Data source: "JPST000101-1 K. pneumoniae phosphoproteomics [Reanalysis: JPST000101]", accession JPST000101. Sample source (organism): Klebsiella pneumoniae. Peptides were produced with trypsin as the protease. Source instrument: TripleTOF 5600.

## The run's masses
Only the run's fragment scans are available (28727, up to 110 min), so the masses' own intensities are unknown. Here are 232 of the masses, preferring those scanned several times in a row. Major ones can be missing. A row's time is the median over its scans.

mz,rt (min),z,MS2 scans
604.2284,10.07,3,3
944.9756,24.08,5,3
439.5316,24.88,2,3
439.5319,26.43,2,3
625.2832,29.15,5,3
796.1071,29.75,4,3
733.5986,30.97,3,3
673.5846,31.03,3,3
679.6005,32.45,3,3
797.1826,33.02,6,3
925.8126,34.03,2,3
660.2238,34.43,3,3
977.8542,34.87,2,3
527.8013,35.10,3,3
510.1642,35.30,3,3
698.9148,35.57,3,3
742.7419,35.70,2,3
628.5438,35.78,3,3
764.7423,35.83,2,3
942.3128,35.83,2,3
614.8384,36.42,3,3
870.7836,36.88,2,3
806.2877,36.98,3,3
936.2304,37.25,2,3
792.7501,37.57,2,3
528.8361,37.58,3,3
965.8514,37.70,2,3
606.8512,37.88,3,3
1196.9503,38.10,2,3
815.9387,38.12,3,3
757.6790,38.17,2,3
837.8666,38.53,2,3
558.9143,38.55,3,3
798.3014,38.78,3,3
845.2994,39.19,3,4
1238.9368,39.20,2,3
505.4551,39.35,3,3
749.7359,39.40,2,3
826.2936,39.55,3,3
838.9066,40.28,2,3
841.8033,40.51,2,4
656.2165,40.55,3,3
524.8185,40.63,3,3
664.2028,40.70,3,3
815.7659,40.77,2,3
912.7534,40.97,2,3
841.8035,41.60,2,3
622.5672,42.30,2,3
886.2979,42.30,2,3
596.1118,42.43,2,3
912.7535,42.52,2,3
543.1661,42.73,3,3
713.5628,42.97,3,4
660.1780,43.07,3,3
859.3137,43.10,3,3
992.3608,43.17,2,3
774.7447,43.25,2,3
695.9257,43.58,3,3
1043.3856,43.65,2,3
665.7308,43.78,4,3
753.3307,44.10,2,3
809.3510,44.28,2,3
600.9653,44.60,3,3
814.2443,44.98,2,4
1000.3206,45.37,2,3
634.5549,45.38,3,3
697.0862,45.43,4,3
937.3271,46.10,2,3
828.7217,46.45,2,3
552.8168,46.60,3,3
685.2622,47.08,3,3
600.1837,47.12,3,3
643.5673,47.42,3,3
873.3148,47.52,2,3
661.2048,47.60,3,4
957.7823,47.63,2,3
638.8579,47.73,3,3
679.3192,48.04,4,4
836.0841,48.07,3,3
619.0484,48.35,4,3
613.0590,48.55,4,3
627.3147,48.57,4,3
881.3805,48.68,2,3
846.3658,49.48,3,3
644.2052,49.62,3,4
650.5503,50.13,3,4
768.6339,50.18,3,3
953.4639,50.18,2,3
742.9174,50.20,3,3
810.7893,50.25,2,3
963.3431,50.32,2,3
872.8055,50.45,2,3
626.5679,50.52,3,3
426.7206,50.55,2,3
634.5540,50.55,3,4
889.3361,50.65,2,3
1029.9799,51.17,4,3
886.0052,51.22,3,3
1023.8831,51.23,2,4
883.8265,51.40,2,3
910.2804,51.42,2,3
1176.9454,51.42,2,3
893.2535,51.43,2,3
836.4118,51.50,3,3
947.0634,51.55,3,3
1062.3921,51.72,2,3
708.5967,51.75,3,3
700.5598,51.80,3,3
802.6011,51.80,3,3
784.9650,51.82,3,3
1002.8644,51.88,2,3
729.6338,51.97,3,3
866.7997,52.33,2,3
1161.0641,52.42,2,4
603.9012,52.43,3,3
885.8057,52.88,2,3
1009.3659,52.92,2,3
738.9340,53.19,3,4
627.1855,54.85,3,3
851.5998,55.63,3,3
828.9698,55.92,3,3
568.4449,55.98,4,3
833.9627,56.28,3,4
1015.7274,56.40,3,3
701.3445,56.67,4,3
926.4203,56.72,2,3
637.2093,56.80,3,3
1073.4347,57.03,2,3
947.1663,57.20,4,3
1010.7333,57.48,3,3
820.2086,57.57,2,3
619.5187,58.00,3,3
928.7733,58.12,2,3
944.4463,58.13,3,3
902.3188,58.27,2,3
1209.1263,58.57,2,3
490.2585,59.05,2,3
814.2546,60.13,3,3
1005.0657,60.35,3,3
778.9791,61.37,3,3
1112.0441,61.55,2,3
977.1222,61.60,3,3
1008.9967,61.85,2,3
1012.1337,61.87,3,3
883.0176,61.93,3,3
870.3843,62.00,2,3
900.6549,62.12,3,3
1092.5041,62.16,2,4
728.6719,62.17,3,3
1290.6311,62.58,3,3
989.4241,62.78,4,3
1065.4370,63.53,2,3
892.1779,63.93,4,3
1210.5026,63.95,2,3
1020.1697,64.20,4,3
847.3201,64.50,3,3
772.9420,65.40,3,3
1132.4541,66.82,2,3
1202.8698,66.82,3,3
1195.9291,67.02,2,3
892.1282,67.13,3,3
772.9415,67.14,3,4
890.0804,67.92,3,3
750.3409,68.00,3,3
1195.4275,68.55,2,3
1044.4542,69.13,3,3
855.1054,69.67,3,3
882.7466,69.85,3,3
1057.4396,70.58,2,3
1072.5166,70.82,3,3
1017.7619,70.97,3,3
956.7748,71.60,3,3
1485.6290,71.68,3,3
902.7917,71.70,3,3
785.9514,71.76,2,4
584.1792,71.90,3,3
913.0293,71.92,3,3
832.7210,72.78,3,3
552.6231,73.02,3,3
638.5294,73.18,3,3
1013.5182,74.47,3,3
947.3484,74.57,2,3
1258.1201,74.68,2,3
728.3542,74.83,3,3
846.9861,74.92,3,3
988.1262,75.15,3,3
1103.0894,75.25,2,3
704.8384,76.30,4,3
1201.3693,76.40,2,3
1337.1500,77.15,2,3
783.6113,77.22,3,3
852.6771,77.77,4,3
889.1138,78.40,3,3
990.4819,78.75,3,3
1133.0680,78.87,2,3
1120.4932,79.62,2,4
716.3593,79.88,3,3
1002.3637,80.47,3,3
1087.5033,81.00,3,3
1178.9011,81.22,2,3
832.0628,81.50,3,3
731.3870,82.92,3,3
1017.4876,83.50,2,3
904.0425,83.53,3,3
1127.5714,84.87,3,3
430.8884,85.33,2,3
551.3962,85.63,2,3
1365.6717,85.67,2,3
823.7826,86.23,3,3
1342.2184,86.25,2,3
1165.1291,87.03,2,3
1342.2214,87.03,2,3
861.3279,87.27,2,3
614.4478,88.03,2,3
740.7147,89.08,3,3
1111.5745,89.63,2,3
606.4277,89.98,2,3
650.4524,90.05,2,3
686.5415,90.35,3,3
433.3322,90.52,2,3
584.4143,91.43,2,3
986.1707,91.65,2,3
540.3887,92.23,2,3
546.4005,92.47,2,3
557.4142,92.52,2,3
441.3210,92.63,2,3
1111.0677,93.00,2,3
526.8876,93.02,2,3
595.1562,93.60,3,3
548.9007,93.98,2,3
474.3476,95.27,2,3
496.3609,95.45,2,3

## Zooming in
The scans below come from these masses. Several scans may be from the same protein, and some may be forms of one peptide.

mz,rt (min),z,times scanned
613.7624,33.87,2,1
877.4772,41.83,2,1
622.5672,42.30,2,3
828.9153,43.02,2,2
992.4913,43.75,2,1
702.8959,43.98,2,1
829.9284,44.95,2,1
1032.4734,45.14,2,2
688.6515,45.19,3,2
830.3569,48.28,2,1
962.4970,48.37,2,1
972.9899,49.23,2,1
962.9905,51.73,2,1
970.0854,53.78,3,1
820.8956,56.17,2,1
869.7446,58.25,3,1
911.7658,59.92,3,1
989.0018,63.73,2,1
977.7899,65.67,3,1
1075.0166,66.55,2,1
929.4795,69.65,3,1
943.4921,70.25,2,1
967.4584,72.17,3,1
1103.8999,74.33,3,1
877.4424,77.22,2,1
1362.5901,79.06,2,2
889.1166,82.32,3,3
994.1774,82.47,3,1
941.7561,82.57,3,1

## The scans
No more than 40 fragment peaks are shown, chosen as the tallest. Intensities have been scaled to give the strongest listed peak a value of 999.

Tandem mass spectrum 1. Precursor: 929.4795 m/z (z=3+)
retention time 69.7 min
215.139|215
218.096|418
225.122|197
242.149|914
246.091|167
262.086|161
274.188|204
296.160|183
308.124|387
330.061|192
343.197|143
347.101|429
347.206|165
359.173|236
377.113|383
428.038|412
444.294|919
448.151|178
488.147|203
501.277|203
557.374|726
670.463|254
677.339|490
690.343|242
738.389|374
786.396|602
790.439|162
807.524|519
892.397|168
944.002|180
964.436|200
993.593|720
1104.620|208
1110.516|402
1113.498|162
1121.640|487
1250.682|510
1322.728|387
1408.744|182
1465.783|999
Top candidate: LQTC[+57.0215]DAVLSGYLGSAEQGEHILGIVR
Confidence in the match: probable
Alternative assignments: -
Identified fragments:
215.139|215 "n/a"
218.096|418 "n/a"
225.122|197 "b2-NH3"
242.149|914 "b2"
246.091|167 "n/a"
262.086|161 "int TC[+57.0215]"
274.188|204 "y2"
296.160|183 "n/a"
308.124|387 "int SGY"
330.061|192 "n/a"
343.197|143 "b3"
347.101|429 "int C[+57.0215]DA"
347.206|165 "n/a"
359.173|236 "n/a"
377.113|383 "int TC[+57.0215]D"
428.038|412 "n/a"
444.294|919 "y4"
448.151|178 "int TC[+57.0215]DA"
488.147|203 "n/a"
501.277|203 "n/a"
557.374|726 "y5"
670.463|254 "y6"
677.339|490 "n/a"
690.343|242 "n/a"
738.389|374 "n/a"
786.396|602 "n/a"
790.439|162 "n/a"
807.524|519 "y7"
892.397|168 "n/a"
944.002|180 "n/a"
964.436|200 "n/a"
993.593|720 "y9"
1104.620|208 "y10-NH3"
1110.516|402 "n/a"
1113.498|162 "n/a"
1121.640|487 "y10"
1250.682|510 "y11"
1322.728|387 "n/a"
1408.744|182 "y13"
1465.783|999 "y14"

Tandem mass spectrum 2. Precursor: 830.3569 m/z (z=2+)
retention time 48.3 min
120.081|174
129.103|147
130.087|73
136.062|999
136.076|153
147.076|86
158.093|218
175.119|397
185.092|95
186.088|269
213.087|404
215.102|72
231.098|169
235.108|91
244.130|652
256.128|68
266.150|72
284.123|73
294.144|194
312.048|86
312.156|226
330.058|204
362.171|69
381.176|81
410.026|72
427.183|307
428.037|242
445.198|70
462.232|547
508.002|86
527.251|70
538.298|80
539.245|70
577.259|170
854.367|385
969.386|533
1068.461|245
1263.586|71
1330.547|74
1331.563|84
Top candidate: ETVDFVDNYDGTER
Confidence in the match: secure
Alternative assignments: -
Identified fragments:
120.081|174 "Imm-F"
129.103|147 "n/a"
130.087|73 "n/a"
136.062|999 "n/a"
136.076|153 "Imm-Y"
147.076|86 "n/a"
158.093|218 "y1-NH3"
175.119|397 "y1"
185.092|95 "n/a"
186.088|269 "n/a"
213.087|404 "b2-H2O"
215.102|72 "int VD"
231.098|169 "b2"
235.108|91 "n/a"
244.130|652 "n/a"
256.128|68 "n/a"
266.150|72 "n/a"
284.123|73 "n/a"
294.144|194 "n/a"
312.048|86 "n/a"
312.156|226 "b3-H2O"
330.058|204 "n/a"
362.171|69 "int VDF"
381.176|81 "n/a"
410.026|72 "n/a"
427.183|307 "b4-H2O"
428.037|242 "n/a"
445.198|70 "b4"
462.232|547 "y4"
508.002|86 "n/a"
527.251|70 "n/a"
538.298|80 "n/a"
539.245|70 "n/a"
577.259|170 "y5"
854.367|385 "y7"
969.386|533 "y8"
1068.461|245 "y9"
1263.586|71 "n/a"
1330.547|74 "y11"
1331.563|84 "n/a"

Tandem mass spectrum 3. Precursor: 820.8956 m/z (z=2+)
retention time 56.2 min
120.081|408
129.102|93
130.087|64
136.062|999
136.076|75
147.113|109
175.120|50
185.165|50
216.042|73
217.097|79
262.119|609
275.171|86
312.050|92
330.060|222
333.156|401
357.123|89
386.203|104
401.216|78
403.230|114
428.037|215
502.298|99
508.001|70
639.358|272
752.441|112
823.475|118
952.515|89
Top candidate: FNALY[+79.9663]EAIHVQGAK
Confidence in the match: secure
Alternative assignments: -
Identified fragments:
120.081|408 "Imm-F"
129.102|93 "y1-H2O"
130.087|64 "y1-NH3"
136.062|999 "n/a"
136.076|75 "Imm-Y"
147.113|109 "y1"
175.120|50 "n/a"
185.165|50 "n/a"
216.042|73 "Imm-Y(ph)"
217.097|79 "n/a"
262.119|609 "b2"
275.171|86 "y3"
312.050|92 "n/a"
330.060|222 "n/a"
333.156|401 "b3"
357.123|89 "int LY[+79.9663]"
386.203|104 "y4-NH3"
401.216|78 "n/a"
403.230|114 "y4"
428.037|215 "n/a"
502.298|99 "y5"
508.001|70 "n/a"
639.358|272 "y6"
752.441|112 "y7"
823.475|118 "y8"
952.515|89 "y9"

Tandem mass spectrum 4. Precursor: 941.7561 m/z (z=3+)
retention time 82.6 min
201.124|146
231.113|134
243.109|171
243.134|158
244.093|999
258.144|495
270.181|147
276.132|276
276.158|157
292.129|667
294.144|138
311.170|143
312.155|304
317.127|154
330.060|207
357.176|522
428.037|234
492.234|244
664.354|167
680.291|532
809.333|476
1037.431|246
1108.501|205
Top candidate: GVC[+57.0215]TLEDLAEQGVDDLADIEGMTDEK
Confidence in the match: probable
Alternative assignments: -
Identified fragments:
201.124|146 "n/a"
231.113|134 "n/a"
243.109|171 "n/a"
243.134|158 "n/a"
244.093|999 "n/a"
258.144|495 "y2-H2O"
270.181|147 "n/a"
276.132|276 "n/a"
276.158|157 "y2"
292.129|667 "n/a"
294.144|138 "n/a"
311.170|143 "n/a"
312.155|304 "n/a"
317.127|154 "b3"
330.060|207 "n/a"
357.176|522 "n/a"
428.037|234 "n/a"
492.234|244 "y4"
664.354|167 "n/a"
680.291|532 "y6"
809.333|476 "y7"
1037.431|246 "y9"
1108.501|205 "y10"

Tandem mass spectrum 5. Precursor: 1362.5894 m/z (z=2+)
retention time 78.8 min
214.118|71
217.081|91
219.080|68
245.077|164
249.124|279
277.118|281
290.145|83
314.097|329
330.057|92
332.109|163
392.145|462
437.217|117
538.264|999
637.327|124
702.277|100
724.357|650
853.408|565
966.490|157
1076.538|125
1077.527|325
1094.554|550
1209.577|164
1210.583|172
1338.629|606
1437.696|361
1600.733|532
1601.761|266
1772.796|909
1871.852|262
Top candidate: FEDESMNVGDYVEDQIESVTFDR
Confidence in the match: secure
Alternative assignments: -
Identified fragments:
214.118|71 "int NV"
217.081|91 "int ES"
219.080|68 "int SM"
245.077|164 "int ED"
249.124|279 "a2"
277.118|281 "b2"
290.145|83 "y2"
314.097|329 "int DES-H2O"
330.057|92 "n/a"
332.109|163 "int DES"
392.145|462 "b3"
437.217|117 "y3"
538.264|999 "y4"
637.327|124 "y5"
702.277|100 "n/a"
724.357|650 "y6"
853.408|565 "y7"
966.490|157 "y8"
1076.538|125 "y9-H2O"
1077.527|325 "y9-NH3"
1094.554|550 "y9"
1209.577|164 "y10"
1210.583|172 "y10 M+1"
1338.629|606 "y11"
1437.696|361 "y12"
1600.733|532 "y13"
1601.761|266 "n/a"
1772.796|909 "y15"
1871.852|262 "y16"

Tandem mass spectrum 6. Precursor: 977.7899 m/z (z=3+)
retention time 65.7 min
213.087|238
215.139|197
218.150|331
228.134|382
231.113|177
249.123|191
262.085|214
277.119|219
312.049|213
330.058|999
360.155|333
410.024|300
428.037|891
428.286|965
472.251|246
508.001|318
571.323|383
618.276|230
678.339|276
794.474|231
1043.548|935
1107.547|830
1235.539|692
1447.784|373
Top candidate: NM[+15.9949]FIRPSDEELAEFEPDFIVM[+15.9949]NGAK
Confidence in the match: uncertain
Alternative assignments: -
Identified fragments:
213.087|238 "n/a"
215.139|197 "n/a"
218.150|331 "y2"
228.134|382 "n/a"
231.113|177 "n/a"
249.123|191 "n/a"
262.085|214 "b2"
277.119|219 "n/a"
312.049|213 "n/a"
330.058|999 "n/a"
360.155|333 "int PDF"
410.024|300 "n/a"
428.037|891 "n/a"
428.286|965 "n/a"
472.251|246 "y5-CH4SO"
508.001|318 "n/a"
571.323|383 "y6-CH4SO"
618.276|230 "b10^2"
678.339|276 "b5"
794.474|231 "n/a"
1043.548|935 "y10-CH4SO"
1107.547|830 "y10"
1235.539|692 "b10"
1447.784|373 "n/a"

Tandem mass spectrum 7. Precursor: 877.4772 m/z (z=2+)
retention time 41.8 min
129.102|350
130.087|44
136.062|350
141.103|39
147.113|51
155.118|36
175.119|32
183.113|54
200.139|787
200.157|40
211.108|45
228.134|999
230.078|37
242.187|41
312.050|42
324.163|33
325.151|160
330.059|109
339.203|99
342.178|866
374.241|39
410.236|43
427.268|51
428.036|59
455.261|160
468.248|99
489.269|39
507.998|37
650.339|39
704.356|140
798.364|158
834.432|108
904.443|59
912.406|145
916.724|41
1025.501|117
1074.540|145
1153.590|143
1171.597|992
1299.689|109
Top candidate: NINIKPGLAESQDNIK
Confidence in the match: secure
Alternative assignments: -
Identified fragments:
129.102|350 "y1-H2O"
130.087|44 "y1-NH3"
136.062|350 "n/a"
141.103|39 "n/a"
147.113|51 "y1"
155.118|36 "n/a"
175.119|32 "n/a"
183.113|54 "n/a"
200.139|787 "a2"
200.157|40 "n/a"
211.108|45 "b2-NH3"
228.134|999 "b2"
230.078|37 "int DN"
242.187|41 "y2-H2O"
312.050|42 "n/a"
324.163|33 "b3-H2O"
325.151|160 "b3-NH3"
330.059|109 "n/a"
339.203|99 "int PGLA"
342.178|866 "b3"
374.241|39 "y3"
410.236|43 "n/a"
427.268|51 "a4"
428.036|59 "n/a"
455.261|160 "b4"
468.248|99 "int PGLAE"
489.269|39 "y4"
507.998|37 "n/a"
650.339|39 "y12^2"
704.356|140 "y6"
798.364|158 "n/a"
834.432|108 "n/a"
904.443|59 "y8"
912.406|145 "n/a"
916.724|41 "n/a"
1025.501|117 "n/a"
1074.540|145 "y10"
1153.590|143 "y11-H2O"
1171.597|992 "y11"
1299.689|109 "y12"

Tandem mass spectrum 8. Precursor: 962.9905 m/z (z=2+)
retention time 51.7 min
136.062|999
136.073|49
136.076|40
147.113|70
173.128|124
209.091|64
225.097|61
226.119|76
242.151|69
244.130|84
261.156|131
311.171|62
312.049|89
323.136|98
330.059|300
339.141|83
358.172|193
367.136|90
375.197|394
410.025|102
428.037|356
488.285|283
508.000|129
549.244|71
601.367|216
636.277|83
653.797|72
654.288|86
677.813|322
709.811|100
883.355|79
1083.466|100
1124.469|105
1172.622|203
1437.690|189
Top candidate: SIN[+0.9840]GGHSVSNELQLLNNK
Confidence in the match: favoured
Alternative assignments: -
Identified fragments:
136.062|999 "n/a"
136.073|49 "n/a"
136.076|40 "n/a"
147.113|70 "y1"
173.128|124 "a2"
209.091|64 "n/a"
225.097|61 "int HS"
226.119|76 "n/a"
242.151|69 "int LQ"
244.130|84 "y2-NH3"
261.156|131 "y2"
311.171|62 "n/a"
312.049|89 "n/a"
323.136|98 "n/a"
330.059|300 "n/a"
339.141|83 "int GGHS"
358.172|193 "y3-NH3"
367.136|90 "int N[+0.9840]GGH"
375.197|394 "y3"
410.025|102 "n/a"
428.037|356 "n/a"
488.285|283 "y4"
508.000|129 "n/a"
549.244|71 "b6-H2O"
601.367|216 "y5"
636.277|83 "b7-H2O"
653.797|72 "b13-H2O^2"
654.288|86 "b7"
677.813|322 "n/a"
709.811|100 "n/a"
883.355|79 "n/a"
1083.466|100 "b11"
1124.469|105 "n/a"
1172.622|203 "y10"
1437.690|189 "b14"

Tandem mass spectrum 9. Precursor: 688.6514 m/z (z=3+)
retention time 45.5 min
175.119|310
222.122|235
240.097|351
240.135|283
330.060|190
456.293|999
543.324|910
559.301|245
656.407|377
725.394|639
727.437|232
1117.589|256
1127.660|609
Top candidate: QQAS[+79.9663]LEEQNNDALSPAIR
Confidence in the match: probable
Alternative assignments: -
Identified fragments:
175.119|310 "y1"
222.122|235 "n/a"
240.097|351 "b2-NH3"
240.135|283 "n/a"
330.060|190 "n/a"
456.293|999 "y4"
543.324|910 "y5"
559.301|245 "n/a"
656.407|377 "y6"
725.394|639 "n/a"
727.437|232 "n/a"
1117.589|256 "n/a"
1127.660|609 "n/a"

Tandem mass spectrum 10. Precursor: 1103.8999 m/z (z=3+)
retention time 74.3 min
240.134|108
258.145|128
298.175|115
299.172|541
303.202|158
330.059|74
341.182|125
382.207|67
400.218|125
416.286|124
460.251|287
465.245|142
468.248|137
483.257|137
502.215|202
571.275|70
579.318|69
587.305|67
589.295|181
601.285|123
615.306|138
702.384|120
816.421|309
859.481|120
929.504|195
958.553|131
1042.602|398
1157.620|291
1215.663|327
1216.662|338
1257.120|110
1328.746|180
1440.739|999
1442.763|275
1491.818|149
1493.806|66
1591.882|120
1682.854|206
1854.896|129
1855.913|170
Top candidate: NALTTLALAQEESLGDNKPADDLLNLEGLDR
Confidence in the match: probable
Alternative assignments: -
Identified fragments:
240.134|108 "int SLG-H2O"
258.145|128 "int SLG"
298.175|115 "n/a"
299.172|541 "b3"
303.202|158 "n/a"
330.059|74 "n/a"
341.182|125 "n/a"
382.207|67 "b4-H2O"
400.218|125 "b4"
416.286|124 "n/a"
460.251|287 "y4"
465.245|142 "n/a"
468.248|137 "n/a"
483.257|137 "b5-H2O"
502.215|202 "n/a"
571.275|70 "y5-H2O"
579.318|69 "y10^2"
587.305|67 "n/a"
589.295|181 "y5"
601.285|123 "n/a"
615.306|138 "n/a"
702.384|120 "y6"
816.421|309 "y7"
859.481|120 "n/a"
929.504|195 "y8"
958.553|131 "n/a"
1042.602|398 "y9"
1157.620|291 "y10"
1215.663|327 "n/a"
1216.662|338 "n/a"
1257.120|110 "n/a"
1328.746|180 "n/a"
1440.739|999 "y13"
1442.763|275 "n/a"
1491.818|149 "n/a"
1493.806|66 "n/a"
1591.882|120 "n/a"
1682.854|206 "y15"
1854.896|129 "y17"
1855.913|170 "y17 M+1"
Apparently also in the isolation window: LDESGIVYIGAEVTGGDILVGK (2+), giving y3 303.202, y4 416.286, b5 502.215, y10 958.553, y13 1215.663, y14 1328.746

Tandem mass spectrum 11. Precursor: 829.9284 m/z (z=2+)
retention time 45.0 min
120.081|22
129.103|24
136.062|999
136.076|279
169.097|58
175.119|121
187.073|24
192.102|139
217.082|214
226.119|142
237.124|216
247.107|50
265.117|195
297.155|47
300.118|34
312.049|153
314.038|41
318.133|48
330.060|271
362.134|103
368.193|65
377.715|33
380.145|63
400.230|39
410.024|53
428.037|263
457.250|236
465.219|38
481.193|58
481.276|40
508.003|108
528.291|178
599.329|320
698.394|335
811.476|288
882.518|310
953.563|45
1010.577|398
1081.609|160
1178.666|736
Top candidate: YTDTPAGAALVAAGPQR
Confidence in the match: secure
Alternative assignments: -
Identified fragments:
120.081|22 "n/a"
129.103|24 "n/a"
136.062|999 "n/a"
136.076|279 "Imm-Y"
169.097|58 "int PA"
175.119|121 "y1"
187.073|24 "n/a"
192.102|139 "n/a"
217.082|214 "int TD"
226.119|142 "int PQ"
237.124|216 "a2"
247.107|50 "b2-H2O"
265.117|195 "b2"
297.155|47 "int PAGA"
300.118|34 "n/a"
312.049|153 "n/a"
314.038|41 "n/a"
318.133|48 "n/a"
330.060|271 "n/a"
362.134|103 "b3-H2O"
368.193|65 "int PAGAA"
377.715|33 "n/a"
380.145|63 "b3"
400.230|39 "y3"
410.024|53 "n/a"
428.037|263 "n/a"
457.250|236 "y4"
465.219|38 "n/a"
481.193|58 "b4"
481.276|40 "int PAGAAL"
508.003|108 "n/a"
528.291|178 "y5"
599.329|320 "y6"
698.394|335 "y7"
811.476|288 "y8"
882.518|310 "y9"
953.563|45 "y10"
1010.577|398 "y11"
1081.609|160 "y12"
1178.666|736 "y13"

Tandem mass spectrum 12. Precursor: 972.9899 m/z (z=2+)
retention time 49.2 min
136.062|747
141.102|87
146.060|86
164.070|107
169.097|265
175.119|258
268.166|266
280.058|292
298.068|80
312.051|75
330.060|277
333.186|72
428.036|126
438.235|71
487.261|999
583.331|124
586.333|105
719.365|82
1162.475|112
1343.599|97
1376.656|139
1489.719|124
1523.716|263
Top candidate: STPAVINNDGLNYVPTNR
Confidence in the match: probable
Alternative assignments: -
Identified fragments:
136.062|747 "n/a"
141.102|87 "n/a"
146.060|86 "n/a"
164.070|107 "n/a"
169.097|265 "n/a"
175.119|258 "y1"
268.166|266 "int PAV"
280.058|292 "n/a"
298.068|80 "n/a"
312.051|75 "n/a"
330.060|277 "n/a"
333.186|72 "n/a"
428.036|126 "n/a"
438.235|71 "b5-H2O"
487.261|999 "y4"
583.331|124 "n/a"
586.333|105 "y5"
719.365|82 "n/a"
1162.475|112 "n/a"
1343.599|97 "n/a"
1376.656|139 "y12"
1489.719|124 "n/a"
1523.716|263 "n/a"

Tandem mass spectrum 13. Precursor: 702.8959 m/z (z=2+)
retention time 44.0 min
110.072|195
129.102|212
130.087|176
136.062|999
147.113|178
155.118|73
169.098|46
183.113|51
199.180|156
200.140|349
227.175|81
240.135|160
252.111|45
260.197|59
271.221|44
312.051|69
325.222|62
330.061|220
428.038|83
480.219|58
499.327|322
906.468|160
Top candidate: LLAEHNLDPAAIK
Confidence in the match: probable
Alternative assignments: -
Identified fragments:
110.072|195 "Imm-H"
129.102|212 "y1-H2O"
130.087|176 "y1-NH3"
136.062|999 "n/a"
147.113|178 "y1"
155.118|73 "n/a"
169.098|46 "n/a"
183.113|51 "n/a"
199.180|156 "a2"
200.140|349 "n/a"
227.175|81 "b2"
240.135|160 "int PAA"
252.111|45 "n/a"
260.197|59 "y2"
271.221|44 "n/a"
312.051|69 "n/a"
325.222|62 "n/a"
330.061|220 "n/a"
428.038|83 "n/a"
480.219|58 "int HNLD"
499.327|322 "y5"
906.468|160 "b8"

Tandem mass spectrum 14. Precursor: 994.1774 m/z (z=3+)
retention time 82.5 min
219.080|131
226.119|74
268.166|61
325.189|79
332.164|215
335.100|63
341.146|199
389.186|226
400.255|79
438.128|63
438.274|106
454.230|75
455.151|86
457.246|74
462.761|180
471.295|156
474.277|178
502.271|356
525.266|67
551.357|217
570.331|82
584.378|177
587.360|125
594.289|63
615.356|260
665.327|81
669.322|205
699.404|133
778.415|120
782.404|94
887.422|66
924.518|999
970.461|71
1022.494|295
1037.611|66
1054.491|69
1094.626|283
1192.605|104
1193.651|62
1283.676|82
Top candidate: M[+15.9949]ALGILPLGTANDFATSVGIPQDLAS[+79.9663]ALK
Confidence in the match: probable
Alternative assignments: -
Identified fragments:
219.080|131 "b2"
226.119|74 "int PQ"
268.166|61 "b3-CH4SO"
325.189|79 "b4-CH4SO"
332.164|215 "b3"
335.100|63 "n/a"
341.146|199 "int PQD"
389.186|226 "b4"
400.255|79 "y4-H3PO4"
438.128|63 "n/a"
438.274|106 "b5-CH4SO"
454.230|75 "int IPQD"
455.151|86 "n/a"
457.246|74 "n/a"
462.761|180 "y9-H3PO4^2"
471.295|156 "y5-H3PO4"
474.277|178 "a5"
502.271|356 "b5"
525.266|67 "int PQDLA"
551.357|217 "b6-CH4SO"
570.331|82 "n/a"
584.378|177 "y6-H3PO4"
587.360|125 "a6"
594.289|63 "n/a"
615.356|260 "b6"
665.327|81 "y6-NH3"
669.322|205 "n/a"
699.404|133 "y7-H3PO4"
778.415|120 "n/a"
782.404|94 "n/a"
887.422|66 "n/a"
924.518|999 "y9-H3PO4"
970.461|71 "n/a"
1022.494|295 "y9"
1037.611|66 "y10-H3PO4"
1054.491|69 "n/a"
1094.626|283 "y11-H3PO4"
1192.605|104 "y11"
1193.651|62 "n/a"
1283.676|82 "b13"

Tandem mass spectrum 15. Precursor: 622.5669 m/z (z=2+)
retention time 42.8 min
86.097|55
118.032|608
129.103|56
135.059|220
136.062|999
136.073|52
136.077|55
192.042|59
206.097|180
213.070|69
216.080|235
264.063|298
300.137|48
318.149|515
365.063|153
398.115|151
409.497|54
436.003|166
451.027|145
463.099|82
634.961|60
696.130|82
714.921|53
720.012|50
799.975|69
Top candidate: unknown

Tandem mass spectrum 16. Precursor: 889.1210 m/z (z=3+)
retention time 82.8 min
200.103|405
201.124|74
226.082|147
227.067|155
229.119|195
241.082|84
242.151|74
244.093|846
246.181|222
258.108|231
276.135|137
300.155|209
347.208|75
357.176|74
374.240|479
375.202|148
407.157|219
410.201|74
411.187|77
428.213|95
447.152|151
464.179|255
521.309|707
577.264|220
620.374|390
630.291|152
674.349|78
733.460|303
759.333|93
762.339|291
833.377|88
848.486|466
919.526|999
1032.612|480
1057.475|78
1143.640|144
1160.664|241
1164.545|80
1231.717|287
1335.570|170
Top candidate: DQYGINAASSAQEVAQIADIVFGAVK
Confidence in the match: secure
Alternative assignments: -
Identified fragments:
200.103|405 "int AQ"
201.124|74 "int EV-CO"
226.082|147 "b2-H2O"
227.067|155 "b2-NH3"
229.119|195 "int EV"
241.082|84 "n/a"
242.151|74 "int QI"
244.093|846 "b2"
246.181|222 "y2"
258.108|231 "int QE"
276.135|137 "int FGA"
300.155|209 "int EVA"
347.208|75 "n/a"
357.176|74 "int QEV"
374.240|479 "y4"
375.202|148 "int VFGA"
407.157|219 "b3"
410.201|74 "n/a"
411.187|77 "n/a"
428.213|95 "int AQEV"
447.152|151 "b4-NH3"
464.179|255 "b4"
521.309|707 "y5"
577.264|220 "b5"
620.374|390 "y6"
630.291|152 "n/a"
674.349|78 "n/a"
733.460|303 "y7"
759.333|93 "n/a"
762.339|291 "b7"
833.377|88 "b8"
848.486|466 "y8"
919.526|999 "y9"
1032.612|480 "y10"
1057.475|78 "n/a"
1143.640|144 "y11-NH3"
1160.664|241 "y11"
1164.545|80 "n/a"
1231.717|287 "y12"
1335.570|170 "b13"

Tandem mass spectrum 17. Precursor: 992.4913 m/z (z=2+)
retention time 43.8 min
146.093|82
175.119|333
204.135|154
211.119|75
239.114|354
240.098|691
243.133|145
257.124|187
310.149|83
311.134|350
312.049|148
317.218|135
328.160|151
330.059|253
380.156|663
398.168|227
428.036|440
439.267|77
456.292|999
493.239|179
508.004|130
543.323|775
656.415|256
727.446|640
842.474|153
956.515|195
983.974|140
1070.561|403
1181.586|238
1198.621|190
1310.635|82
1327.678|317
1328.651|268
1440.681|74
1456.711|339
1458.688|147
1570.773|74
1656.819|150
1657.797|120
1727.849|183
Compared with scan 9, the neutral mass is about 79.96 Da lighter. Shared peaks include scan 9's y1, y4, y5 and y6.
Top candidate: QQASLEEQNNDALSPAIR
Confidence in the match: secure
Alternative assignments: -
Identified fragments:
146.093|82 "n/a"
175.119|333 "y1"
204.135|154 "n/a"
211.119|75 "n/a"
239.114|354 "b2-H2O"
240.098|691 "b2-NH3"
243.133|145 "int LE"
257.124|187 "b2"
310.149|83 "b3-H2O"
311.134|350 "b3-NH3"
312.049|148 "n/a"
317.218|135 "n/a"
328.160|151 "b3"
330.059|253 "n/a"
380.156|663 "n/a"
398.168|227 "b4-NH3"
428.036|440 "n/a"
439.267|77 "y4-NH3"
456.292|999 "y4"
493.239|179 "n/a"
508.004|130 "n/a"
543.323|775 "y5"
656.415|256 "y6"
727.446|640 "y7"
842.474|153 "y8"
956.515|195 "y9"
983.974|140 "prec-NH3^2"
1070.561|403 "y10"
1181.586|238 "y11-NH3"
1198.621|190 "y11"
1310.635|82 "y12-NH3"
1327.678|317 "y12"
1328.651|268 "n/a"
1440.681|74 "n/a"
1456.711|339 "y13"
1458.688|147 "n/a"
1570.773|74 "n/a"
1656.819|150 "y15"
1657.797|120 "n/a"
1727.849|183 "y16"

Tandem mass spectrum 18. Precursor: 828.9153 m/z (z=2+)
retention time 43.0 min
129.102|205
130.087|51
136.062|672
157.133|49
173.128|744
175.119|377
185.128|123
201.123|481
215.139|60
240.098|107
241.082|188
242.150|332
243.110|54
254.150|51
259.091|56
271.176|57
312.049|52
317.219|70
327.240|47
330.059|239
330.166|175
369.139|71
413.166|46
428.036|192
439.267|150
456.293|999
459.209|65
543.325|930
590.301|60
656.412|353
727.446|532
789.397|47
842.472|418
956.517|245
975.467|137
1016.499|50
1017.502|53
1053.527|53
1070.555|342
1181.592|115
Compared with scan 17, this peptide measures about 327.15 Da lighter. Shared peaks include that scan's y1, y4, y5, y6, y7, y8, y9 and y10.
Top candidate: SLEEQNNDALSPAIR
Confidence in the match: secure
Alternative assignments: -
Identified fragments:
129.102|205 "n/a"
130.087|51 "n/a"
136.062|672 "n/a"
157.133|49 "int AL-CO"
173.128|744 "a2"
175.119|377 "y1"
185.128|123 "int AL"
201.123|481 "b2"
215.139|60 "n/a"
240.098|107 "n/a"
241.082|188 "int EE-H2O"
242.150|332 "n/a"
243.110|54 "int QN"
254.150|51 "n/a"
259.091|56 "int EE"
271.176|57 "y2-NH3"
312.049|52 "n/a"
317.219|70 "n/a"
327.240|47 "n/a"
330.059|239 "n/a"
330.166|175 "b3"
369.139|71 "n/a"
413.166|46 "n/a"
428.036|192 "n/a"
439.267|150 "y4-NH3"
456.293|999 "y4"
459.209|65 "b4"
543.325|930 "y5"
590.301|60 "n/a"
656.412|353 "y6"
727.446|532 "y7"
789.397|47 "n/a"
842.472|418 "y8"
956.517|245 "y9"
975.467|137 "n/a"
1016.499|50 "n/a"
1017.502|53 "n/a"
1053.527|53 "y10-NH3"
1070.555|342 "y10"
1181.592|115 "y11-NH3"

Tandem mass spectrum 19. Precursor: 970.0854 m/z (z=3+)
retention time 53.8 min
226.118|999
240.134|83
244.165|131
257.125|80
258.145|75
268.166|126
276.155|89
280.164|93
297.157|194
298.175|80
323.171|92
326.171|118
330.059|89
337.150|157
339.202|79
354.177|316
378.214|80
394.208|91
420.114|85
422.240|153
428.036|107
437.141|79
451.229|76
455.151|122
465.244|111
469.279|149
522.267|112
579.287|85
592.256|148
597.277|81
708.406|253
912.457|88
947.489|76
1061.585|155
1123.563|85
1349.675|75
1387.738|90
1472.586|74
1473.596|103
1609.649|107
Top candidate: DGQGNVLSGDAWVHNSENC[+57.0215]YINSDEK
Confidence in the match: uncertain
Alternative assignments: -
Identified fragments:
226.118|999 "n/a"
240.134|83 "n/a"
244.165|131 "n/a"
257.125|80 "n/a"
258.145|75 "y2-H2O"
268.166|126 "n/a"
276.155|89 "y2"
280.164|93 "n/a"
297.157|194 "n/a"
298.175|80 "n/a"
323.171|92 "n/a"
326.171|118 "n/a"
330.059|89 "n/a"
337.150|157 "n/a"
339.202|79 "n/a"
354.177|316 "n/a"
378.214|80 "n/a"
394.208|91 "n/a"
420.114|85 "n/a"
422.240|153 "n/a"
428.036|107 "n/a"
437.141|79 "n/a"
451.229|76 "n/a"
455.151|122 "b5-NH3"
465.244|111 "n/a"
469.279|149 "n/a"
522.267|112 "n/a"
579.287|85 "n/a"
592.256|148 "y5"
597.277|81 "n/a"
708.406|253 "n/a"
912.457|88 "n/a"
947.489|76 "n/a"
1061.585|155 "n/a"
1123.563|85 "n/a"
1349.675|75 "n/a"
1387.738|90 "n/a"
1472.586|74 "y12"
1473.596|103 "y12 M+1"
1609.649|107 "y13"

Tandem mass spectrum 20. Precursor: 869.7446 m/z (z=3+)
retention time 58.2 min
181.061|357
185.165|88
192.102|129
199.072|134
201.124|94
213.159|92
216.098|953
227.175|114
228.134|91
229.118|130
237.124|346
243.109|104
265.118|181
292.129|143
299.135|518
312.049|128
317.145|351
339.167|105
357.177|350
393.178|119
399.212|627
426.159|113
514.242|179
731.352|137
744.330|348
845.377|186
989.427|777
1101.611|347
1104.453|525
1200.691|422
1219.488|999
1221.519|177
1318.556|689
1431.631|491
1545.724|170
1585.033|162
Top candidate: SQTYQNIEVILVDDGSTTEDSHR
Confidence in the match: secure
Alternative assignments: -
Identified fragments:
181.061|357 "n/a"
185.165|88 "int VI-CO"
192.102|129 "n/a"
199.072|134 "b2-NH3"
201.124|94 "int EV-CO"
213.159|92 "int VI"
216.098|953 "b2"
227.175|114 "int IL"
228.134|91 "int NI"
229.118|130 "int EV"
237.124|346 "int TY-CO"
243.109|104 "int QN"
265.118|181 "int TY"
292.129|143 "int YQ"
299.135|518 "b3-H2O"
312.049|128 "n/a"
317.145|351 "b3"
339.167|105 "int NIE-H2O"
357.177|350 "int NIE"
393.178|119 "int QTY"
399.212|627 "y3"
426.159|113 "n/a"
514.242|179 "y4"
731.352|137 "n/a"
744.330|348 "y6"
845.377|186 "y7"
989.427|777 "y9"
1101.611|347 "n/a"
1104.453|525 "y10"
1200.691|422 "n/a"
1219.488|999 "y11"
1221.519|177 "n/a"
1318.556|689 "y12"
1431.631|491 "y13"
1545.724|170 "n/a"
1585.033|162 "n/a"

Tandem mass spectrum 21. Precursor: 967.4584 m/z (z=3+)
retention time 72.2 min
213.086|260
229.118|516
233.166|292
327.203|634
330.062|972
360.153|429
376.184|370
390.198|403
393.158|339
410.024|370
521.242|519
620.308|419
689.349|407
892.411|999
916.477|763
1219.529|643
Top candidate: NMFIRPSDEELAEFEPDFIVMN[+0.9840]GAK
Confidence in the match: uncertain
Alternative assignments: -
Identified fragments:
213.086|260 "n/a"
229.118|516 "n/a"
233.166|292 "n/a"
327.203|634 "n/a"
330.062|972 "n/a"
360.153|429 "int PDF"
376.184|370 "int DFI"
390.198|403 "y4"
393.158|339 "b3"
410.024|370 "n/a"
521.242|519 "y5"
620.308|419 "y6"
689.349|407 "n/a"
892.411|999 "n/a"
916.477|763 "n/a"
1219.529|643 "b10"

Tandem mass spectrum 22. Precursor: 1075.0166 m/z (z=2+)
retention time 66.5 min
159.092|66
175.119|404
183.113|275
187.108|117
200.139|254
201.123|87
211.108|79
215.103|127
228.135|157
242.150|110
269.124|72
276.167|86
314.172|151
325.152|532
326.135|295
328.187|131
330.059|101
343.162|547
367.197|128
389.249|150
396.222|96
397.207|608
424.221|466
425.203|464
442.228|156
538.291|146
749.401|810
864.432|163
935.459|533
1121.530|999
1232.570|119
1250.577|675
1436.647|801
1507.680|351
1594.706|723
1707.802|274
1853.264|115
Top candidate: QVDVLSAWEGEADC[+57.0215]TVITR
Confidence in the match: secure
Alternative assignments: -
Identified fragments:
159.092|66 "Imm-W"
175.119|404 "y1"
183.113|275 "int LS-H2O"
187.108|117 "int VD-CO"
200.139|254 "a2"
201.123|87 "int LS"
211.108|79 "b2-NH3"
215.103|127 "int VD"
228.135|157 "b2"
242.150|110 "n/a"
269.124|72 "n/a"
276.167|86 "y2"
314.172|151 "int VDV"
325.152|532 "b3-H2O"
326.135|295 "b3-NH3"
328.187|131 "int DVL"
330.059|101 "n/a"
343.162|547 "b3"
367.197|128 "n/a"
389.249|150 "y3"
396.222|96 "n/a"
397.207|608 "n/a"
424.221|466 "b4-H2O"
425.203|464 "b4-NH3"
442.228|156 "b4"
538.291|146 "b5-NH3"
749.401|810 "y6"
864.432|163 "y7"
935.459|533 "y8"
1121.530|999 "y10"
1232.570|119 "y11-H2O"
1250.577|675 "y11"
1436.647|801 "y12"
1507.680|351 "y13"
1594.706|723 "y14"
1707.802|274 "y15"
1853.264|115 "n/a"

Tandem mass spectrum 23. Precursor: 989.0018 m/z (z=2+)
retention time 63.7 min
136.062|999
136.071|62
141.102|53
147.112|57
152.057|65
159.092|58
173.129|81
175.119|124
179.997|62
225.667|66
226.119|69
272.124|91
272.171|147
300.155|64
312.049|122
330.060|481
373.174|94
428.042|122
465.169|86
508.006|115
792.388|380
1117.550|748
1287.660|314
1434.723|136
Top candidate: ATAAEVFGLPLDSVSSEQR
Confidence in the match: probable
Alternative assignments: -
Identified fragments:
136.062|999 "n/a"
136.071|62 "n/a"
141.102|53 "n/a"
147.112|57 "n/a"
152.057|65 "n/a"
159.092|58 "n/a"
173.129|81 "n/a"
175.119|124 "y1"
179.997|62 "n/a"
225.667|66 "n/a"
226.119|69 "b3-H2O"
272.124|91 "int AAE"
272.171|147 "n/a"
300.155|64 "int AEV"
312.049|122 "n/a"
330.060|481 "n/a"
373.174|94 "int TAAE"
428.042|122 "n/a"
465.169|86 "n/a"
508.006|115 "n/a"
792.388|380 "y7"
1117.550|748 "y10"
1287.660|314 "y12"
1434.723|136 "y13"

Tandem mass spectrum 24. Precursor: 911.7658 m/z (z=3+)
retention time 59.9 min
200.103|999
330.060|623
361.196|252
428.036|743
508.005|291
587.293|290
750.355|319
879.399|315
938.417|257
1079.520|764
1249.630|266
Top candidate: AQYEPAAAHIDTTDGISIEYPEWR
Confidence in the match: probable
Alternative assignments: -
Identified fragments:
200.103|999 "b2"
330.060|623 "n/a"
361.196|252 "y2"
428.036|743 "n/a"
508.005|291 "n/a"
587.293|290 "y4"
750.355|319 "y5"
879.399|315 "y6"
938.417|257 "n/a"
1079.520|764 "y8"
1249.630|266 "y10"

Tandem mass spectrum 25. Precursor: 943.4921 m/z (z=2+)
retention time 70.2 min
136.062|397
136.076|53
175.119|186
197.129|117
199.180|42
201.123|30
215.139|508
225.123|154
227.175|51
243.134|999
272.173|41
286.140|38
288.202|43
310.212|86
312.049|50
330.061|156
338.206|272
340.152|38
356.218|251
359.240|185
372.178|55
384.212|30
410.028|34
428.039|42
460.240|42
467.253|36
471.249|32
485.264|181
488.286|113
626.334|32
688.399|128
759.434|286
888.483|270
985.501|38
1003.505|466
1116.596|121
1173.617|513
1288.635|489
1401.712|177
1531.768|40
Top candidate: ELLEIDGLDEATVEALR
Confidence in the match: secure
Alternative assignments: -
Identified fragments:
136.062|397 "n/a"
136.076|53 "n/a"
175.119|186 "y1"
197.129|117 "n/a"
199.180|42 "int LL-CO"
201.123|30 "int TV"
215.139|508 "a2"
225.123|154 "b2-H2O"
227.175|51 "int LL"
243.134|999 "b2"
272.173|41 "n/a"
286.140|38 "int IDG"
288.202|43 "y2"
310.212|86 "n/a"
312.049|50 "n/a"
330.061|156 "n/a"
338.206|272 "b3-H2O"
340.152|38 "n/a"
356.218|251 "b3"
359.240|185 "y3"
372.178|55 "n/a"
384.212|30 "n/a"
410.028|34 "n/a"
428.039|42 "n/a"
460.240|42 "n/a"
467.253|36 "b4-H2O"
471.249|32 "y4-NH3"
485.264|181 "b4"
488.286|113 "y4"
626.334|32 "n/a"
688.399|128 "y6"
759.434|286 "y7"
888.483|270 "y8"
985.501|38 "y9-H2O"
1003.505|466 "y9"
1116.596|121 "y10"
1173.617|513 "y11"
1288.635|489 "y12"
1401.712|177 "y13"
1531.768|40 "n/a"

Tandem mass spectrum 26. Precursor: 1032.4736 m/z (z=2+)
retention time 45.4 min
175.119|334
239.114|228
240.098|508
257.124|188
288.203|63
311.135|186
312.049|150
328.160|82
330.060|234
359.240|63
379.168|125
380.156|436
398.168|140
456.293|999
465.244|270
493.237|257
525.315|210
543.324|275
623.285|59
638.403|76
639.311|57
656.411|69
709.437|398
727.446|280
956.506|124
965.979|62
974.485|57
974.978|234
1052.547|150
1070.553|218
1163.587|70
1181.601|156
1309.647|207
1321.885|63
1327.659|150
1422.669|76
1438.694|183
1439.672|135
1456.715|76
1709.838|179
Same neutral mass as scan 9, at another charge and at about the same time. Recurring here: scan 9's y1, y4, y5 and y6.
Top candidate: QQAS[+79.9663]LEEQNNDALSPAIR
Confidence in the match: secure
Alternative assignments: -
Identified fragments:
175.119|334 "y1"
239.114|228 "b2-H2O"
240.098|508 "b2-NH3"
257.124|188 "b2"
288.203|63 "y2"
311.135|186 "b3-NH3"
312.049|150 "n/a"
328.160|82 "b3"
330.060|234 "n/a"
359.240|63 "y3"
379.168|125 "n/a"
380.156|436 "n/a"
398.168|140 "n/a"
456.293|999 "y4"
465.244|270 "n/a"
493.237|257 "n/a"
525.315|210 "y5-H2O"
543.324|275 "y5"
623.285|59 "n/a"
638.403|76 "y6-H2O"
639.311|57 "b6-H3PO4"
656.411|69 "y6"
709.437|398 "y7-H2O"
727.446|280 "y7"
956.506|124 "y9"
965.979|62 "n/a"
974.485|57 "n/a"
974.978|234 "n/a"
1052.547|150 "y10-H2O"
1070.553|218 "y10"
1163.587|70 "n/a"
1181.601|156 "n/a"
1309.647|207 "y12-H2O"
1321.885|63 "n/a"
1327.659|150 "y12"
1422.669|76 "n/a"
1438.694|183 "y13-H2O"
1439.672|135 "y13-NH3"
1456.715|76 "n/a"
1709.838|179 "y16-H3PO4"

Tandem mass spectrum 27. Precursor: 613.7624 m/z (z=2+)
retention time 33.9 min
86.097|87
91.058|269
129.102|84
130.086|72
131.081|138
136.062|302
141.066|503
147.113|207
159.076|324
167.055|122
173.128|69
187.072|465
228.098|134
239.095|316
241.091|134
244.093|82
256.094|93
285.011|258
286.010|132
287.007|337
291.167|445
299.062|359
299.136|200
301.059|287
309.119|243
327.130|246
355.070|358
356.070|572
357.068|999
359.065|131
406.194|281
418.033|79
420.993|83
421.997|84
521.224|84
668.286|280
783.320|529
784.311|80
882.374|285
Top candidate: ADGTVDFDDGSK
Confidence in the match: secure
Alternative assignments: -
Identified fragments:
86.097|87 "n/a"
91.058|269 "n/a"
129.102|84 "y1-H2O"
130.086|72 "y1-NH3"
131.081|138 "n/a"
136.062|302 "n/a"
141.066|503 "n/a"
147.113|207 "y1"
159.076|324 "a2"
167.055|122 "n/a"
173.128|69 "n/a"
187.072|465 "b2"
228.098|134 "n/a"
239.095|316 "n/a"
241.091|134 "n/a"
244.093|82 "b3"
256.094|93 "n/a"
285.011|258 "n/a"
286.010|132 "n/a"
287.007|337 "n/a"
291.167|445 "y3"
299.062|359 "n/a"
299.136|200 "n/a"
301.059|287 "n/a"
309.119|243 "n/a"
327.130|246 "b4-H2O"
355.070|358 "n/a"
356.070|572 "n/a"
357.068|999 "n/a"
359.065|131 "n/a"
406.194|281 "y4"
418.033|79 "n/a"
420.993|83 "n/a"
421.997|84 "n/a"
521.224|84 "y5"
668.286|280 "y6"
783.320|529 "y7"
784.311|80 "n/a"
882.374|285 "n/a"

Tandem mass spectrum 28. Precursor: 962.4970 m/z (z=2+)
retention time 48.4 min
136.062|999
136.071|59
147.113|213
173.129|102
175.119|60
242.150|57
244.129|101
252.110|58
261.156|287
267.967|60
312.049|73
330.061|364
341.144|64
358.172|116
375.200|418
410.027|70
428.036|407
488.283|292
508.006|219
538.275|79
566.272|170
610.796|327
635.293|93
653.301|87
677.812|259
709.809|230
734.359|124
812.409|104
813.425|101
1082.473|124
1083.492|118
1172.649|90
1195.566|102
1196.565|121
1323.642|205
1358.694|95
Top candidate: SINGGHSVSNELQLLNNK
Confidence in the match: secure
Alternative assignments: -
Identified fragments:
136.062|999 "n/a"
136.071|59 "n/a"
147.113|213 "y1"
173.129|102 "a2"
175.119|60 "n/a"
242.150|57 "n/a"
244.129|101 "y2-NH3"
252.110|58 "int GGH"
261.156|287 "y2"
267.967|60 "n/a"
312.049|73 "n/a"
330.061|364 "n/a"
341.144|64 "n/a"
358.172|116 "y3-NH3"
375.200|418 "y3"
410.027|70 "n/a"
428.036|407 "n/a"
488.283|292 "y4"
508.006|219 "n/a"
538.275|79 "a6"
566.272|170 "b6"
610.796|327 "n/a"
635.293|93 "b7-H2O"
653.301|87 "b7"
677.812|259 "n/a"
709.809|230 "n/a"
734.359|124 "b8-H2O"
812.409|104 "n/a"
813.425|101 "n/a"
1082.473|124 "b11"
1083.492|118 "n/a"
1172.649|90 "y10"
1195.566|102 "b12"
1196.565|121 "b12 M+1"
1323.642|205 "b13"
1358.694|95 "n/a"

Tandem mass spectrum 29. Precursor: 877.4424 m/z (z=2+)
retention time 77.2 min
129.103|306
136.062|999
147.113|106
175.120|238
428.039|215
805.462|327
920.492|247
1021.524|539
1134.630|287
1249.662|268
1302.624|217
Top candidate: KGDGFDLTDFLEQLR
Confidence in the match: probable
Alternative assignments: -
Identified fragments:
129.103|306 "n/a"
136.062|999 "n/a"
147.113|106 "n/a"
175.120|238 "y1"
428.039|215 "n/a"
805.462|327 "y6"
920.492|247 "y7"
1021.524|539 "y8"
1134.630|287 "y9"
1249.662|268 "y10"
1302.624|217 "n/a"

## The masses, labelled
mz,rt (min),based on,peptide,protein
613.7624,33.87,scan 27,ADGTVDFDDGSK,Phosphoenolpyruvate carboxykinase (ATP) (A0A2X3CVY7)
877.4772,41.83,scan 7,NINIKPGLAESQDNIK,Glycosyl transferase (A0A377TJH6)
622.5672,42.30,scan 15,not assigned,-
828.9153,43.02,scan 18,SLEEQNNDALSPAIR,odhB
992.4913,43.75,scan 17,QQASLEEQNNDALSPAIR,odhB
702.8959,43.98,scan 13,LLAEHNLDPAAIK,odhB
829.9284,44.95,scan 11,YTDTPAGAALVAAGPQR,Phosphoenolpyruvate carboxykinase (ATP) (A0A2X3CVY7)
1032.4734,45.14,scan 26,QQAS[+79.9663]LEEQNNDALSPAIR,odhB
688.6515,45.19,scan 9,QQAS[+79.9663]LEEQNNDALSPAIR,odhB
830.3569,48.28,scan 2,ETVDFVDNYDGTER,gyrA
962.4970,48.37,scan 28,SINGGHSVSNELQLLNNK,Glycosyl transferase (A0A377TJH6)
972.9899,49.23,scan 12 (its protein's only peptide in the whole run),STPAVINNDGLNYVPTNR,yjiY (rests on one peptide)
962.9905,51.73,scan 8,SIN[+0.9840]GGHSVSNELQLLNNK (uncertain),"Glycosyl transferase (A0A377TJH6), if the peptide is right"
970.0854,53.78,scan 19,DGQGNVLSGDAWVHNSENC[+57.0215]YINSDEK (uncertain),"mannose-1-phosphate guanylyltransferase (A0A2X3FCP0), if the peptide is right"
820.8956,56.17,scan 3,FNALY[+79.9663]EAIHVQGAK,Glycosyl transferase (A0A377TJH6)
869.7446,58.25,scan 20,SQTYQNIEVILVDDGSTTEDSHR,Glycosyl transferase (A0A377TJH6)
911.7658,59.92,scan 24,AQYEPAAAHIDTTDGISIEYPEWR,mannose-1-phosphate guanylyltransferase (A0A2X3FCP0)
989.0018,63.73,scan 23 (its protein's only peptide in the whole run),ATAAEVFGLPLDSVSSEQR,polA (rests on one peptide)
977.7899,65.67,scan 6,NM[+15.9949]FIRPSDEELAEFEPDFIVM[+15.9949]NGAK (uncertain),"Phosphoenolpyruvate carboxykinase (ATP) (A0A2X3CVY7), if the peptide is right"
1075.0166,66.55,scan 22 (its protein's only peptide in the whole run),QVDVLSAWEGEADC[+57.0215]TVITR,ubiJ (rests on one peptide)
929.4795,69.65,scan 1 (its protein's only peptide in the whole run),LQTC[+57.0215]DAVLSGYLGSAEQGEHILGIVR,pdxY (rests on one peptide)
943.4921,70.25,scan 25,ELLEIDGLDEATVEALR,nusA
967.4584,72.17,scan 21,NMFIRPSDEELAEFEPDFIVMN[+0.9840]GAK (only a guess),"Phosphoenolpyruvate carboxykinase (ATP) (A0A2X3CVY7), if the peptide is right"
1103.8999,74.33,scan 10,NALTTLALAQEESLGDNKPADDLLNLEGLDR,nusA
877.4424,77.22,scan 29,KGDGFDLTDFLEQLR,ffh
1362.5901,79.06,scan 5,FEDESMNVGDYVEDQIESVTFDR,nusA
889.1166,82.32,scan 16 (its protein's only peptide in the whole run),DQYGINAASSAQEVAQIADIVFGAVK,proC (rests on one peptide)
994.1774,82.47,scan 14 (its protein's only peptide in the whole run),M[+15.9949]ALGILPLGTANDFATSVGIPQDLAS[+79.9663]ALK,yegS (rests on one peptide)
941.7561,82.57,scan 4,GVC[+57.0215]TLEDLAEQGVDDLADIEGMTDEK,nusA

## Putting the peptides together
- Scans 3, 7, 20 and 28: 4 peptides of Glycosyl transferase (NCTC9140_01512, A0A377TJH6). These scans cover residues 373-388, 436-458, 675-692 and 709-722 of its 742 residues. Scan 8 may belong here too.
- Scans 4, 5, 10 and 25: 4 peptides of Transcription termination/antitermination protein NusA (nusA, A0A0W8AWW9). These scans cover residues 82-104, 391-407, 412-442 and 452-477 of its 495 residues.
- Scans 9, 13, 17, 18 and 26: 3 peptides of Dihydrolipoyllysine-residue succinyltransferase component of 2-oxoglutarate dehydrogenase complex (odhB, A0AAW9UUF2). These scans cover residues 102-119 and 121-133 of its 418 residues.
- Scans 11 and 27: 2 peptides of Phosphoenolpyruvate carboxykinase (ATP) (pckA_2, A0A2X3CVY7). These scans cover residues 317-328 and 524-540 of its 540 residues. Scans 6 and 21 may belong here too.